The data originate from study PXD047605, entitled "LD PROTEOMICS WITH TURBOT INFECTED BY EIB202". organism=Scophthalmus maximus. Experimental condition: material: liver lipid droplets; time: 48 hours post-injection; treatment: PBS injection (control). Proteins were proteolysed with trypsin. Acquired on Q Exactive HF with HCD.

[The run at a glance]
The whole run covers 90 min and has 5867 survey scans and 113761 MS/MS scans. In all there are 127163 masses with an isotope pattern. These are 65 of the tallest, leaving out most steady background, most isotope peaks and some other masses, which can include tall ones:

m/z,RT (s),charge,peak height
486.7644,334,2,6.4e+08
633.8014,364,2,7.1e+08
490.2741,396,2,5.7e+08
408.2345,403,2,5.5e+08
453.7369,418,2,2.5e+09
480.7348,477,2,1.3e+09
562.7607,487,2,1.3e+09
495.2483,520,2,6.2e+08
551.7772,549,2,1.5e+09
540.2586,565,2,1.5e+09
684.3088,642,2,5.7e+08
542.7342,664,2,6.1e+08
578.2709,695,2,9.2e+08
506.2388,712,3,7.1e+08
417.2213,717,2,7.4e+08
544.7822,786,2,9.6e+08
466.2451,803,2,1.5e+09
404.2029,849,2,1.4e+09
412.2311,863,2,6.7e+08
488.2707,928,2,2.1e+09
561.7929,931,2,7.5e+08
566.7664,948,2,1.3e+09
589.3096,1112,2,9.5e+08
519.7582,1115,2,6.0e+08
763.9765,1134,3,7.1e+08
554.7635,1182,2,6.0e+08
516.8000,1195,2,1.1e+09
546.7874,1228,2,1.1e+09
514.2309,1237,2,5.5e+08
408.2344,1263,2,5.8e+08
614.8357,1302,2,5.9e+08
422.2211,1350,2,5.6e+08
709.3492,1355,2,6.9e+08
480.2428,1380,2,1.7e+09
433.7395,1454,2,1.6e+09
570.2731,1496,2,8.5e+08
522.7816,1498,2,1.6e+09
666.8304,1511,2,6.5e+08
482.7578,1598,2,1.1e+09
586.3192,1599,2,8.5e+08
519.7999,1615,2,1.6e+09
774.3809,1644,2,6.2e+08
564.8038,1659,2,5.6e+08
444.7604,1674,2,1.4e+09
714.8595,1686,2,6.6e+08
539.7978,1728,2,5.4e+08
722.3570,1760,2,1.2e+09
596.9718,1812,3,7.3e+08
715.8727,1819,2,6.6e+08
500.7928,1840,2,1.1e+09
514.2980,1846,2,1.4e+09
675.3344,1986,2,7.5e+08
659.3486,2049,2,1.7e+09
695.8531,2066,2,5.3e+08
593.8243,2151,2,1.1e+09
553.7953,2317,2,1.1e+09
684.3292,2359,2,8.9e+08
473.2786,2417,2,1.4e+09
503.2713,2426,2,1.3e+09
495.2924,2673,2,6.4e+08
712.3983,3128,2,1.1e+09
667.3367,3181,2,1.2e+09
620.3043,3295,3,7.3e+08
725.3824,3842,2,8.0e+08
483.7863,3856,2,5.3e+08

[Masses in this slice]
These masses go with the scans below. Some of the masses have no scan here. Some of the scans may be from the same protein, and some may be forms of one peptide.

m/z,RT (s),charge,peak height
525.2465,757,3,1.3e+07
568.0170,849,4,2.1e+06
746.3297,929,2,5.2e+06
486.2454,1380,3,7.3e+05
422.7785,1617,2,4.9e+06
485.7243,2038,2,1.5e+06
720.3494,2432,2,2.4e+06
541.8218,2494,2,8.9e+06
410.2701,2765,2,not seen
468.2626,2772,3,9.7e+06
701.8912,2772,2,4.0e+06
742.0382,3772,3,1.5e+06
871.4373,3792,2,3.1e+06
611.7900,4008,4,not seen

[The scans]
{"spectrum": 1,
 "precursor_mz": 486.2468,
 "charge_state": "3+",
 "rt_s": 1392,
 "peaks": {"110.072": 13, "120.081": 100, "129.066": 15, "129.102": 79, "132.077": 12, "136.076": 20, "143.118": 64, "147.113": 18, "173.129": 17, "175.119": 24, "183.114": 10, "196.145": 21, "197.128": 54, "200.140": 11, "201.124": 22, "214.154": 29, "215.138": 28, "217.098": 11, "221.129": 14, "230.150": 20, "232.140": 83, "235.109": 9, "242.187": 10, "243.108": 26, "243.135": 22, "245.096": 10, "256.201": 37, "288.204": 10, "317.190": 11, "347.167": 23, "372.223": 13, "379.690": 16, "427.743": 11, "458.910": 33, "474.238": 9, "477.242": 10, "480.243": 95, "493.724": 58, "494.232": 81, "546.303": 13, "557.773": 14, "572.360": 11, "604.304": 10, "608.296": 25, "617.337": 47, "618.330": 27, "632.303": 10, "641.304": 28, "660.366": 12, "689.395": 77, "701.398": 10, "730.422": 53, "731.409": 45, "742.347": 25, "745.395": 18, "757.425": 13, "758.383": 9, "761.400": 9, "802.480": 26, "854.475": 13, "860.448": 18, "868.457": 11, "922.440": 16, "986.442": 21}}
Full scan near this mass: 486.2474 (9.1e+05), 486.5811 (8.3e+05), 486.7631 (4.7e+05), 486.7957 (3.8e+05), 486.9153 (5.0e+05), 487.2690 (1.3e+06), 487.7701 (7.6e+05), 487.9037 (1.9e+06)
Proposed sequence: QITKPM(+15.99)TFFDGR (prob. 0.99)
Identified fragments: [(120.081, "immonium F"), (480.243, "parent-H2O+++"), (232.140, "y2"), (494.232, "y4"), (493.724, "y8++"), (214.154, "a2"), (641.304, "y5"), (608.296, "y10++"), (742.347, "y6"), (175.119, "y1"), (347.167, "y3"), (986.442, "y8"), (922.440, "y8-CH4SO"), (557.773, "y9++"), (474.238, "int TKPM(+15.99)")]

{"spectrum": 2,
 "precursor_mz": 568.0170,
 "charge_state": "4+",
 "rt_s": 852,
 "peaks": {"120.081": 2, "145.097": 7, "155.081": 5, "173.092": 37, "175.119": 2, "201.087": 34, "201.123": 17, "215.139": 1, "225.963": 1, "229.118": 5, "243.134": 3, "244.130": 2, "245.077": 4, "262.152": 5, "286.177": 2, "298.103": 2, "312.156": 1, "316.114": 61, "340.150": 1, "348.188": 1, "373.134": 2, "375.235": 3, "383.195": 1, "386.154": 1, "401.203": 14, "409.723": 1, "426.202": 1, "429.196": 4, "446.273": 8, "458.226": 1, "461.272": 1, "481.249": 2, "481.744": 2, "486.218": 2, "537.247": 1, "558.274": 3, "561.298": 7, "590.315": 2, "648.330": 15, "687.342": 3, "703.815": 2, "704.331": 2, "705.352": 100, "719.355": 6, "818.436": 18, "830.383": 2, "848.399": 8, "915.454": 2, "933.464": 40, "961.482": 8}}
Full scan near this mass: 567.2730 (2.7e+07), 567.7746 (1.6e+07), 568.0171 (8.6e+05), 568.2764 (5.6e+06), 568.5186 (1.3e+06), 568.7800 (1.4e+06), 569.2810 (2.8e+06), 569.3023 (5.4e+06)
Proposed sequence: unassigned
Some peaks fit a peptide that may have been co-isolated: AEDIGSDALSR, charge 2, m/z 567.27; its peaks: y1 175.119, b2 201.087, y2 262.152, b3 316.114, y3 375.235, b4 429.196, y4 446.273, b5 486.218, y5 561.298, y6 648.330, y7 705.352, y8 818.436, y9 933.464

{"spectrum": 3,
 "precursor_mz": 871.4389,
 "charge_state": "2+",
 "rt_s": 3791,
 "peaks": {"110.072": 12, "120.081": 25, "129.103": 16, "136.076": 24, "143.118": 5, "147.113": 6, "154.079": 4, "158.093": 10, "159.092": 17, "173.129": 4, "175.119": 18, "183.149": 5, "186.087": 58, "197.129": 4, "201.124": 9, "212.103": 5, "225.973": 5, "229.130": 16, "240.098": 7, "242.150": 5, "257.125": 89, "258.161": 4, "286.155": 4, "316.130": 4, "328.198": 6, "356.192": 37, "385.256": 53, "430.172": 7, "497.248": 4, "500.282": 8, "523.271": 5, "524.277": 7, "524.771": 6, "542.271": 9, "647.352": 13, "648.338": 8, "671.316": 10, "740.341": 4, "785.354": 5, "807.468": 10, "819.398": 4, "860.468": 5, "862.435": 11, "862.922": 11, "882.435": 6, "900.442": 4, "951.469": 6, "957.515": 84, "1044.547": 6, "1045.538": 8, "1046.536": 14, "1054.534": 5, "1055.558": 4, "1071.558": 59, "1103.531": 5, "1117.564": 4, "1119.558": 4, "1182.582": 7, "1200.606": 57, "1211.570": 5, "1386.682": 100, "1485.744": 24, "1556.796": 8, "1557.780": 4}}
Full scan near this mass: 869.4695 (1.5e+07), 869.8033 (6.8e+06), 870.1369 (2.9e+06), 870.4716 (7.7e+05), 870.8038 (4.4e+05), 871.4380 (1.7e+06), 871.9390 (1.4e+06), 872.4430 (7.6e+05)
Proposed sequence: NAAVWENPNVFDPLR (prob. 0.99)
Identified fragments: [(1386.682, "y11"), (257.125, "b3"), (957.515, "y8"), (1071.558, "y9"), (186.087, "b2"), (1200.606, "y10"), (385.256, "y3"), (356.192, "b4"), (120.081, "immonium F"), (1485.744, "y12"), (175.119, "y1"), (159.092, "immonium W"), (229.130, "a3"), (647.352, "y5"), (862.922, "parent-NH3++"), (862.435, "parent-H2O++"), (158.093, "a2"), (671.316, "b6"), (542.271, "b5"), (1556.796, "y13"), (500.282, "y4"), (1182.582, "y10-H2O"), (240.098, "b3-NH3"), (430.172, "int WEN"), (328.198, "a4"), (1054.534, "y9-NH3"), (785.354, "b7"), (860.468, "y7"), (242.150, "int AAV"), (212.103, "int NP"), (316.130, "int WE"), (286.155, "int VW"), (258.161, "int VW-CO")]

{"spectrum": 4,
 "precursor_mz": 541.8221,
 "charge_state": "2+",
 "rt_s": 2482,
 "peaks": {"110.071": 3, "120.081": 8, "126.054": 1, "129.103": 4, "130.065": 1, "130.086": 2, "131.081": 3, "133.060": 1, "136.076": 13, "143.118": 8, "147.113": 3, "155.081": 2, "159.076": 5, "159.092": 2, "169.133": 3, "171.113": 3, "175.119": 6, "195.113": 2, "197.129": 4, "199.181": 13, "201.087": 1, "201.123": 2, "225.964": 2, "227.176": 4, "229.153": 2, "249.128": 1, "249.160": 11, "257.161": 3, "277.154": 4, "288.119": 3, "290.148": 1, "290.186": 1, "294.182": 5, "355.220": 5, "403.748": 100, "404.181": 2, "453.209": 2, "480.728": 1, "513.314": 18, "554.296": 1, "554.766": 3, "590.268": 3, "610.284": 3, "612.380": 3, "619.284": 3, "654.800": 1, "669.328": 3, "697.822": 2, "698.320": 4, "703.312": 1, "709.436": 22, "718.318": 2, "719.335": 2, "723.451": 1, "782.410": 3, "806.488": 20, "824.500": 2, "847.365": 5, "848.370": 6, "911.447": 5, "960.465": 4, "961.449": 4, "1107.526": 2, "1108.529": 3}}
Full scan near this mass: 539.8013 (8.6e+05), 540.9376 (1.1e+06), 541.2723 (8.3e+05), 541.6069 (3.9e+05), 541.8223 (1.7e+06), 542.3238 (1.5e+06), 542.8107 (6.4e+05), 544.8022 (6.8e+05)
Proposed sequence: LYPPVPGIAR (prob. 0.99)
Identified fragments: [(403.748, "y8++"), (709.436, "y7"), (806.488, "y8"), (513.314, "y5"), (136.076, "immonium Y"), (249.160, "a2"), (143.118, "int GI-CO"), (175.119, "y1"), (355.220, "y7++"), (294.182, "int PPV"), (197.129, "int PV"), (277.154, "b2"), (169.133, "int PV-CO"), (171.113, "int GI"), (612.380, "y6"), (257.161, "y5++"), (195.113, "int PP"), (155.081, "int PG")]

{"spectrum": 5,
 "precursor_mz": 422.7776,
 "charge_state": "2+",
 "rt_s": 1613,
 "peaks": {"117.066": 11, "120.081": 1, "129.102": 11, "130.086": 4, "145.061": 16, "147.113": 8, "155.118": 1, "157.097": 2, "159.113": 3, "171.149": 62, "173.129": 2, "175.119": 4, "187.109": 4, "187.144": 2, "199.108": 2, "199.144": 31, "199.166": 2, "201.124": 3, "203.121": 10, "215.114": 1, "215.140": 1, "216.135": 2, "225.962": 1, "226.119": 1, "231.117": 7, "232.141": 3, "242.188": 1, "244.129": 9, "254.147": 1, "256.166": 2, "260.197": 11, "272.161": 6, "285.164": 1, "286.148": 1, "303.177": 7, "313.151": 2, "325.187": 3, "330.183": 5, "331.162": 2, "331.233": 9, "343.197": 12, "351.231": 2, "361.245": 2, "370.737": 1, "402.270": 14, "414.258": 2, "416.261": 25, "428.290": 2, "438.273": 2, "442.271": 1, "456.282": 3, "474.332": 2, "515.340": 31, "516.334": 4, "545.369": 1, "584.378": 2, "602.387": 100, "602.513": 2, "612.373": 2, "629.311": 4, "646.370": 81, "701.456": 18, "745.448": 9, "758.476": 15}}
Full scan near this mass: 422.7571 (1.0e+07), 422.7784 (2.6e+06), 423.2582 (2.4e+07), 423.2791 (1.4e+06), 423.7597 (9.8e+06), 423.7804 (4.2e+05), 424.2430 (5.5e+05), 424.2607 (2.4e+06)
Proposed sequence: VVTALTLK (prob. 0.90)
Identified fragments: [(171.149, "a2"), (199.144, "b2"), (260.197, "y2"), (129.102, "y1-H2O"), (147.113, "y1"), (272.161, "int VTA"), (130.086, "y1-NH3"), (361.245, "y3"), (474.332, "y4"), (242.188, "y2-H2O"), (545.369, "y5")]
Likely also present: SGVSLAALK, charge 2, m/z 423.26; its peaks: b2 145.061, b3 244.129, b4 331.162, y3 331.233, y4 402.270, y6 602.387, y7 701.456, y8 758.476

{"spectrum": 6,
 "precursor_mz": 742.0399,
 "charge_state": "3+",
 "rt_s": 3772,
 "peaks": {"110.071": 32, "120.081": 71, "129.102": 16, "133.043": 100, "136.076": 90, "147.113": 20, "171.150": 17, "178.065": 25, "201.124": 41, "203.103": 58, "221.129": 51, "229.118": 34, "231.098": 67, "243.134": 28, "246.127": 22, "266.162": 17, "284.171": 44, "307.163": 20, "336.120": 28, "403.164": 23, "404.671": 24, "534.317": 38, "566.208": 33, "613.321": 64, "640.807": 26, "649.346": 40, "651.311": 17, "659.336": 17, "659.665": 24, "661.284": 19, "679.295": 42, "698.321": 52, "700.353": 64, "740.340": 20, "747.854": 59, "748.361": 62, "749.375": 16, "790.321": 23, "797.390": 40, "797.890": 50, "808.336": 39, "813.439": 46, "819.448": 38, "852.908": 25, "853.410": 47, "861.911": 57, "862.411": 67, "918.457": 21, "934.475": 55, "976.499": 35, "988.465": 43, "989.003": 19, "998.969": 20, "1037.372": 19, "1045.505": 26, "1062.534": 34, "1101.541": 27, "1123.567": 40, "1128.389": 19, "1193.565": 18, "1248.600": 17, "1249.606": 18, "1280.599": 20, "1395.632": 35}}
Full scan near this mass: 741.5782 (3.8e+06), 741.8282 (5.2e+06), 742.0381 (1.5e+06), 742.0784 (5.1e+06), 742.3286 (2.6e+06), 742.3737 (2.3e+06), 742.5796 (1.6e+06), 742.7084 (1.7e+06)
Proposed sequence: TFPYHNDLIFYLSPHGFR (prob. 0.90)
Identified fragments: [(136.076, "immonium Y"), (120.081, "immonium F"), (700.353, "y6"), (613.321, "y5"), (221.129, "a2"), (797.890, "b13-NH3++"), (813.439, "y7"), (988.465, "b8"), (797.390, "b13-H2O++"), (1123.567, "y9"), (976.499, "y8"), (110.071, "immonium H"), (1101.541, "b9"), (659.665, "y16+++ isotope"), (740.340, "int PYHNDL"), (307.163, "y5++"), (1249.606, "b10 isotope"), (659.336, "y16+++"), (1248.600, "b10")]
Likely also present: TEYGDLEC(+57.02)C(+57.02)IEVVDSMQDAVDHIHK, charge 4, m/z 741.58; its peaks: y1 147.113, b2 231.098, y2 284.171, y4 534.317, b5 566.208, y5 649.346, b6 679.295, b7 808.336, y7 819.448, y8 934.475, y9 1062.534, y11 1280.599, y12 1395.632

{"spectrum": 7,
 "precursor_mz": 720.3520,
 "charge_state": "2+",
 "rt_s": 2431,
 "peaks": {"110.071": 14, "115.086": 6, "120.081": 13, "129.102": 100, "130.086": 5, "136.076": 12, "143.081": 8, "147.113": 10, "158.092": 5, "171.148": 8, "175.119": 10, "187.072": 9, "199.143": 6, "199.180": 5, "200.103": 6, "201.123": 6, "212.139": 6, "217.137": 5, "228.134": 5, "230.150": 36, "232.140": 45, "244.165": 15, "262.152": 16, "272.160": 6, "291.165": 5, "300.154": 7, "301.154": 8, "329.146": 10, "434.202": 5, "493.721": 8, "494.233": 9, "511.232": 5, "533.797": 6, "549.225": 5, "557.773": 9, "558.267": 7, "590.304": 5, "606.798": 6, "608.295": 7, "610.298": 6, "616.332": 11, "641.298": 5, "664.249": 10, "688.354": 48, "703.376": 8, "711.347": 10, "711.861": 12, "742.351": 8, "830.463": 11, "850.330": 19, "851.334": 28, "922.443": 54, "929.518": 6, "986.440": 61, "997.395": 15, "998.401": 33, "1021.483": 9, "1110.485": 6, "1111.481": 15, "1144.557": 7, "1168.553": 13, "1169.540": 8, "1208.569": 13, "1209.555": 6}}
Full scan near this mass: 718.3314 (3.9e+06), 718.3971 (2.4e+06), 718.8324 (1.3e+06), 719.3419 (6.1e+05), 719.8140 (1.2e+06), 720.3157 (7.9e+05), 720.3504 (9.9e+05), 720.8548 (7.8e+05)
Relative to scan 1, the neutral mass is about 17.03 Da lighter. Shared peaks include scan 1's y2, y4, y5, y6, y8, y8++, y9++ and y10++.
Proposed sequence: (-17.03)-QITKPM(+15.99)TFFDGR (prob. 0.99)
Identified fragments: [(986.440, "y8"), (922.443, "y8-CH4SO"), (688.354, "parent-CH4SO++"), (232.140, "y2"), (120.081, "immonium F"), (1208.569, "b10"), (711.347, "parent-H2O++"), (175.119, "y1"), (557.773, "y9++"), (494.233, "y4"), (493.721, "y8++"), (742.351, "y6"), (608.295, "y10++"), (641.298, "y5"), (158.092, "y1-NH3")]
Likely also present: AAGELFWDDGDSR, charge 2, m/z 719.81; its peaks: b2 143.081, b3 200.103, y2 262.152, b4 329.146, y4 434.202, y5 549.225, y6 664.249, y7 850.330, y8 997.395, y9 1110.485

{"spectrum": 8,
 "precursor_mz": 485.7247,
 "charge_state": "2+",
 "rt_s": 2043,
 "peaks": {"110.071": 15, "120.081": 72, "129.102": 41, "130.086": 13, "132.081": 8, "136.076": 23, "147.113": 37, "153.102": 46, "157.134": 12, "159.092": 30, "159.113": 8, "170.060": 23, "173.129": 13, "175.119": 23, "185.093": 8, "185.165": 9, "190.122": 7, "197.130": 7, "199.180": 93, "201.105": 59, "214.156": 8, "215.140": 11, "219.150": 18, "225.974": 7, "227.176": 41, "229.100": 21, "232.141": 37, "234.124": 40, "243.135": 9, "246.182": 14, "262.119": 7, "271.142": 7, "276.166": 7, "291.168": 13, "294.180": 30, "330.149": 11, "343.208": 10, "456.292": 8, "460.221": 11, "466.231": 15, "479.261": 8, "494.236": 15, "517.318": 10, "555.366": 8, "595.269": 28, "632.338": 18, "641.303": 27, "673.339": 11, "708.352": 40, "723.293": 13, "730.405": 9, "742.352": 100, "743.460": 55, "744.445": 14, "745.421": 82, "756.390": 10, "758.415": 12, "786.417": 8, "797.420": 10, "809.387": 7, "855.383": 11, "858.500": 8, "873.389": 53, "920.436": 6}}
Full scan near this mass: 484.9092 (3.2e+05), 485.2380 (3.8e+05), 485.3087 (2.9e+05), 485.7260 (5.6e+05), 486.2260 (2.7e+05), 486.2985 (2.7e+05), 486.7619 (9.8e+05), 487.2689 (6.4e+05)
Against scan 1, this peptide measures about 486.28 Da lighter. Shared peaks include that scan's y1, y2, y4, y5 and y6.
Proposed sequence: PMTFFDGR (prob. 0.99)
Identified fragments: [(742.352, "y6"), (120.081, "immonium F"), (201.105, "a2"), (873.389, "y7"), (232.141, "y2"), (641.303, "y5"), (175.119, "y1"), (229.100, "b2"), (494.236, "y4"), (330.149, "b3"), (855.383, "y7-H2O")]

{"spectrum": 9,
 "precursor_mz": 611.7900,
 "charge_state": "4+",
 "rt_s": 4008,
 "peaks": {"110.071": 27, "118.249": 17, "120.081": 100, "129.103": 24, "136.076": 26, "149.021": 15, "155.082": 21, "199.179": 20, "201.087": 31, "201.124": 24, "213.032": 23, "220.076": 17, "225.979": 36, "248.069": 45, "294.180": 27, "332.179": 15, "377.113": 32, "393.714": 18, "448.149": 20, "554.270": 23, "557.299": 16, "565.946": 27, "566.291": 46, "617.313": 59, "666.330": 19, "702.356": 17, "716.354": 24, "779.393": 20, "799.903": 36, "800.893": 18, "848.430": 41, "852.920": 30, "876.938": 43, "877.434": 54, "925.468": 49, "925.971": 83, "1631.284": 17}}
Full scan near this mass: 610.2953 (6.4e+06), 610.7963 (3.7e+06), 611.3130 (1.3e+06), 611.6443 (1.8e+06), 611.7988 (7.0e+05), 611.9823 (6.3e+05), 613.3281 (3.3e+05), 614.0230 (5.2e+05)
Proposed sequence: SC(+57.02)EAFPGPPAHWLFGHVMEFK (prob. 0.90)
Identified fragments: [(120.081, "immonium F"), (925.971, "y16++ isotope"), (617.313, "y16+++"), (877.434, "y15++ isotope"), (925.468, "y16++"), (248.069, "b2"), (876.938, "y15++"), (848.430, "y14++"), (799.903, "y13++"), (377.113, "b3"), (201.087, "int EA"), (565.946, "y14+++"), (294.180, "y2"), (110.071, "immonium H"), (129.103, "y1-H2O"), (554.270, "y4"), (155.082, "int PG"), (448.149, "b4"), (666.330, "y17+++"), (220.076, "a2")]

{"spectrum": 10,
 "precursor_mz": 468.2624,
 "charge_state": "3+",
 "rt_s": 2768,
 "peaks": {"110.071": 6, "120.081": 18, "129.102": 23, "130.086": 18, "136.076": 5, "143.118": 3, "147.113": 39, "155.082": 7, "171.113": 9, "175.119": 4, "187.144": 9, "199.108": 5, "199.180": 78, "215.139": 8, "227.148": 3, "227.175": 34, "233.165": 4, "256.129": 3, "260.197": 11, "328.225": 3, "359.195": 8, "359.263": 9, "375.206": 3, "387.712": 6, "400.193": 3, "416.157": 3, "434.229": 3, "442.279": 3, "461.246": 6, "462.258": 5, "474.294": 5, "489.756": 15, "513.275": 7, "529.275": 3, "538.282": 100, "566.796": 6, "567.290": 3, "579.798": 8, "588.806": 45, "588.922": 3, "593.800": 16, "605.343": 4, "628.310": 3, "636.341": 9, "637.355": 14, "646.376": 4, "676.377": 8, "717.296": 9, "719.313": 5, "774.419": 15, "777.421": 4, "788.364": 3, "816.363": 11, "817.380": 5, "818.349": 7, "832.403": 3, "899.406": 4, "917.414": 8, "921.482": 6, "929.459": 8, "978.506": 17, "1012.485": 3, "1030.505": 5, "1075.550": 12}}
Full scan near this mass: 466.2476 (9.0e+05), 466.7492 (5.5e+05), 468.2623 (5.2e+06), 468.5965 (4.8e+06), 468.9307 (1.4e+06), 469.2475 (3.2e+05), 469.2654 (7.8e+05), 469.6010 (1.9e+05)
Proposed sequence: LLTPGFHYDVLK (prob. 0.99)
Identified fragments: [(538.282, "y9++"), (199.180, "a2"), (588.806, "y10++"), (147.113, "y1"), (227.175, "b2"), (129.102, "y1-H2O"), (120.081, "immonium F"), (130.086, "y1-NH3"), (978.506, "y8"), (774.419, "y6"), (489.756, "y8++"), (637.355, "y5"), (1075.550, "y9"), (260.197, "y2"), (636.341, "y11-H2O++"), (187.144, "int LT-CO"), (171.113, "int TP-CO"), (359.263, "y3"), (717.296, "int PGFHYD"), (579.798, "y10-H2O++"), (215.139, "int LT"), (155.082, "int PG"), (921.482, "y7"), (461.246, "y7++"), (387.712, "y6++"), (110.071, "immonium H"), (474.294, "y4"), (199.108, "int TP"), (136.076, "immonium Y"), (462.258, "parent-H2O+++"), (529.275, "y9-H2O++"), (416.157, "int HYD"), (328.225, "b3"), (256.129, "int TPG")]

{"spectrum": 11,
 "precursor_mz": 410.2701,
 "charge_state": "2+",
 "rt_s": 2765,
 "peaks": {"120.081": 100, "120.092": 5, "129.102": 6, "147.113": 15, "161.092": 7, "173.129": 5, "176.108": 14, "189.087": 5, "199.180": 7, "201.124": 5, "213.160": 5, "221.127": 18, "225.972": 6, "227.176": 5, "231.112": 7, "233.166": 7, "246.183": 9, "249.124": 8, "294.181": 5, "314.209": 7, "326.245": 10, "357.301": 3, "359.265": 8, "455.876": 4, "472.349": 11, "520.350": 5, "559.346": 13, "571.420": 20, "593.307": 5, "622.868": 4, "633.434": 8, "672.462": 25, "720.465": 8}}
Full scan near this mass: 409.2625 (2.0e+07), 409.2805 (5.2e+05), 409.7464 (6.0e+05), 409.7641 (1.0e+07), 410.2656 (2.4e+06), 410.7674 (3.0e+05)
Proposed sequence: FTVLLVK (prob. 0.98)
Identified fragments: [(120.081, "immonium F"), (672.462, "y6"), (571.420, "y5"), (221.127, "a2"), (147.113, "y1"), (472.349, "y4"), (326.245, "int VLL"), (246.183, "y2"), (249.124, "b2"), (359.265, "y3"), (231.112, "b2-H2O"), (199.180, "int LL-CO"), (314.209, "int TVL"), (129.102, "y1-H2O"), (173.129, "int TV-CO"), (227.176, "int LL"), (213.160, "int VL"), (201.124, "int TV")]

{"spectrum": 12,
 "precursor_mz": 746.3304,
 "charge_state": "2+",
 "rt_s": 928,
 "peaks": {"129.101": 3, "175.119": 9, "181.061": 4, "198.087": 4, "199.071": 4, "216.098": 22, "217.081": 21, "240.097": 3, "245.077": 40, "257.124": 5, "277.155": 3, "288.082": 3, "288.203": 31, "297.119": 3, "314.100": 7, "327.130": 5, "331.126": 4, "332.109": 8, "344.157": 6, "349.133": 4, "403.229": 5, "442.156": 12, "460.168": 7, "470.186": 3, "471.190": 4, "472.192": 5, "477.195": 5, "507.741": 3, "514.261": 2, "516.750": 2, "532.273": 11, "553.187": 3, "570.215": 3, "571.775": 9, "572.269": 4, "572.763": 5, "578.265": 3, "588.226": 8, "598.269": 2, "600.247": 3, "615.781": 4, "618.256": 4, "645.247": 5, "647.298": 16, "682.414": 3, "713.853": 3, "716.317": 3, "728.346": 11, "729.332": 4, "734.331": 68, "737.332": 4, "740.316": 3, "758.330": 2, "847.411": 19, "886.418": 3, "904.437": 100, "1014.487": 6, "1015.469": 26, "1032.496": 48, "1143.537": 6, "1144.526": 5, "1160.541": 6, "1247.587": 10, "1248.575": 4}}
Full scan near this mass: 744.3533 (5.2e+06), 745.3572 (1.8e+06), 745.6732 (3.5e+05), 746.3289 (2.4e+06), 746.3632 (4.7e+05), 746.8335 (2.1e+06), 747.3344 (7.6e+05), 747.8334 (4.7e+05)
Proposed sequence: DESQQGLSDEDLR (prob. 0.99)
Identified fragments: [(904.437, "y8"), (734.331, "y6"), (1032.496, "y9"), (245.077, "b2"), (288.203, "y2"), (1015.469, "y9-NH3"), (216.098, "int SQ"), (217.081, "a2"), (847.411, "y7"), (647.298, "y5"), (442.156, "b4-H2O"), (532.273, "y4"), (1247.587, "y11"), (175.119, "y1"), (571.775, "y10-H2O++"), (588.226, "b5"), (332.109, "b3"), (460.168, "b4"), (314.100, "b3-H2O"), (1014.487, "y9-H2O"), (344.157, "int SQQ"), (1143.537, "y10-NH3"), (403.229, "y3"), (257.124, "int QQ"), (645.247, "b6"), (737.332, "parent-H2O++"), (198.087, "int SQ-H2O"), (572.269, "y10-NH3++"), (615.781, "y11-NH3++"), (886.418, "y8-H2O"), (507.741, "y9-H2O++"), (740.316, "b7-H2O"), (570.215, "b5-H2O"), (716.317, "y6-H2O"), (516.750, "y9++"), (758.330, "b7"), (514.261, "y4-H2O")]

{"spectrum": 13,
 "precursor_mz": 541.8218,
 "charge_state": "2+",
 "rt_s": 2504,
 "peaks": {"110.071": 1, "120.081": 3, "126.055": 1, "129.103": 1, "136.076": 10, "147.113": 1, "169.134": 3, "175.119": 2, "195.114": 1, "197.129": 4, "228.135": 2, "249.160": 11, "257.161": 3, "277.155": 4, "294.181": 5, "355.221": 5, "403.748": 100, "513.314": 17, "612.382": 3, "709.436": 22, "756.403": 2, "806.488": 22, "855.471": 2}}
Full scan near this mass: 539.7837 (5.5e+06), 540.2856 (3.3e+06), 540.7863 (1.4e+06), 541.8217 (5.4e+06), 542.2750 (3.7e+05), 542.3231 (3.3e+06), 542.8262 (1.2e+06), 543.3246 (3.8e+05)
The same precursor as scan 4 and at about the same time. Shared peaks include that scan's y1, y5, y5++, y6, y7, y7++, y8 and y8++.
Proposed sequence: LYPPVPGIAR (prob. 0.99)
Identified fragments: [(403.748, "y8++"), (709.436, "y7"), (806.488, "y8"), (513.314, "y5"), (249.160, "a2"), (136.076, "immonium Y"), (294.181, "int PPV"), (355.221, "y7++"), (277.155, "b2"), (197.129, "int PV"), (257.161, "y5++"), (169.134, "int PV-CO"), (612.382, "y6"), (175.119, "y1"), (195.114, "int PP")]

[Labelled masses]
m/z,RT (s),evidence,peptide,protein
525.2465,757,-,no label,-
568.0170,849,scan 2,no label,-
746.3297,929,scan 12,DESQQGLSDEDLR,aromatase (A0A8D3CF94)
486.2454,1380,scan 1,QITKPM(+15.99)TFFDGR,aromatase (A0A8D3CF94)
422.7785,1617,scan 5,VVTALTLK,aromatase (A0A8D3CF94)
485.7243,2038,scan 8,PMTFFDGR,aromatase (A0A8D3CF94)
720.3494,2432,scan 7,(-17.03)-QITKPM(+15.99)TFFDGR,aromatase (A0A8D3CF94)
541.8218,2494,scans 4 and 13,LYPPVPGIAR,aromatase (A0A8D3CF94)
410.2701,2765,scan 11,FTVLLVK,aromatase (A0A8D3CF94)
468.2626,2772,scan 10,LLTPGFHYDVLK,aromatase (A0A8D3CF94)
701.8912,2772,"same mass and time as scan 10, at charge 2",LLTPGFHYDVLK,aromatase (A0A8D3CF94)
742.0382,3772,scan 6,TFPYHNDLIFYLSPHGFR,aromatase (A0A8D3CF94)
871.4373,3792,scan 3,NAAVWENPNVFDPLR,aromatase (A0A8D3CF94)
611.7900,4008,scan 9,SC(+57.02)EAFPGPPAHWLFGHVMEFK,aromatase (A0A8D3CF94)

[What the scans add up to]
- Scans 1, 3, 4, 5, 6, 7, 8, 9, 10, 11, 12 and 13: 10 peptides of aromatase (LOC118299913, A0A8D3CF94). These scans cover residues 33-39, 46-66, 145-156, 234-251, 303-315, 384-405, 423-437 and 473-480 of its 517 residues.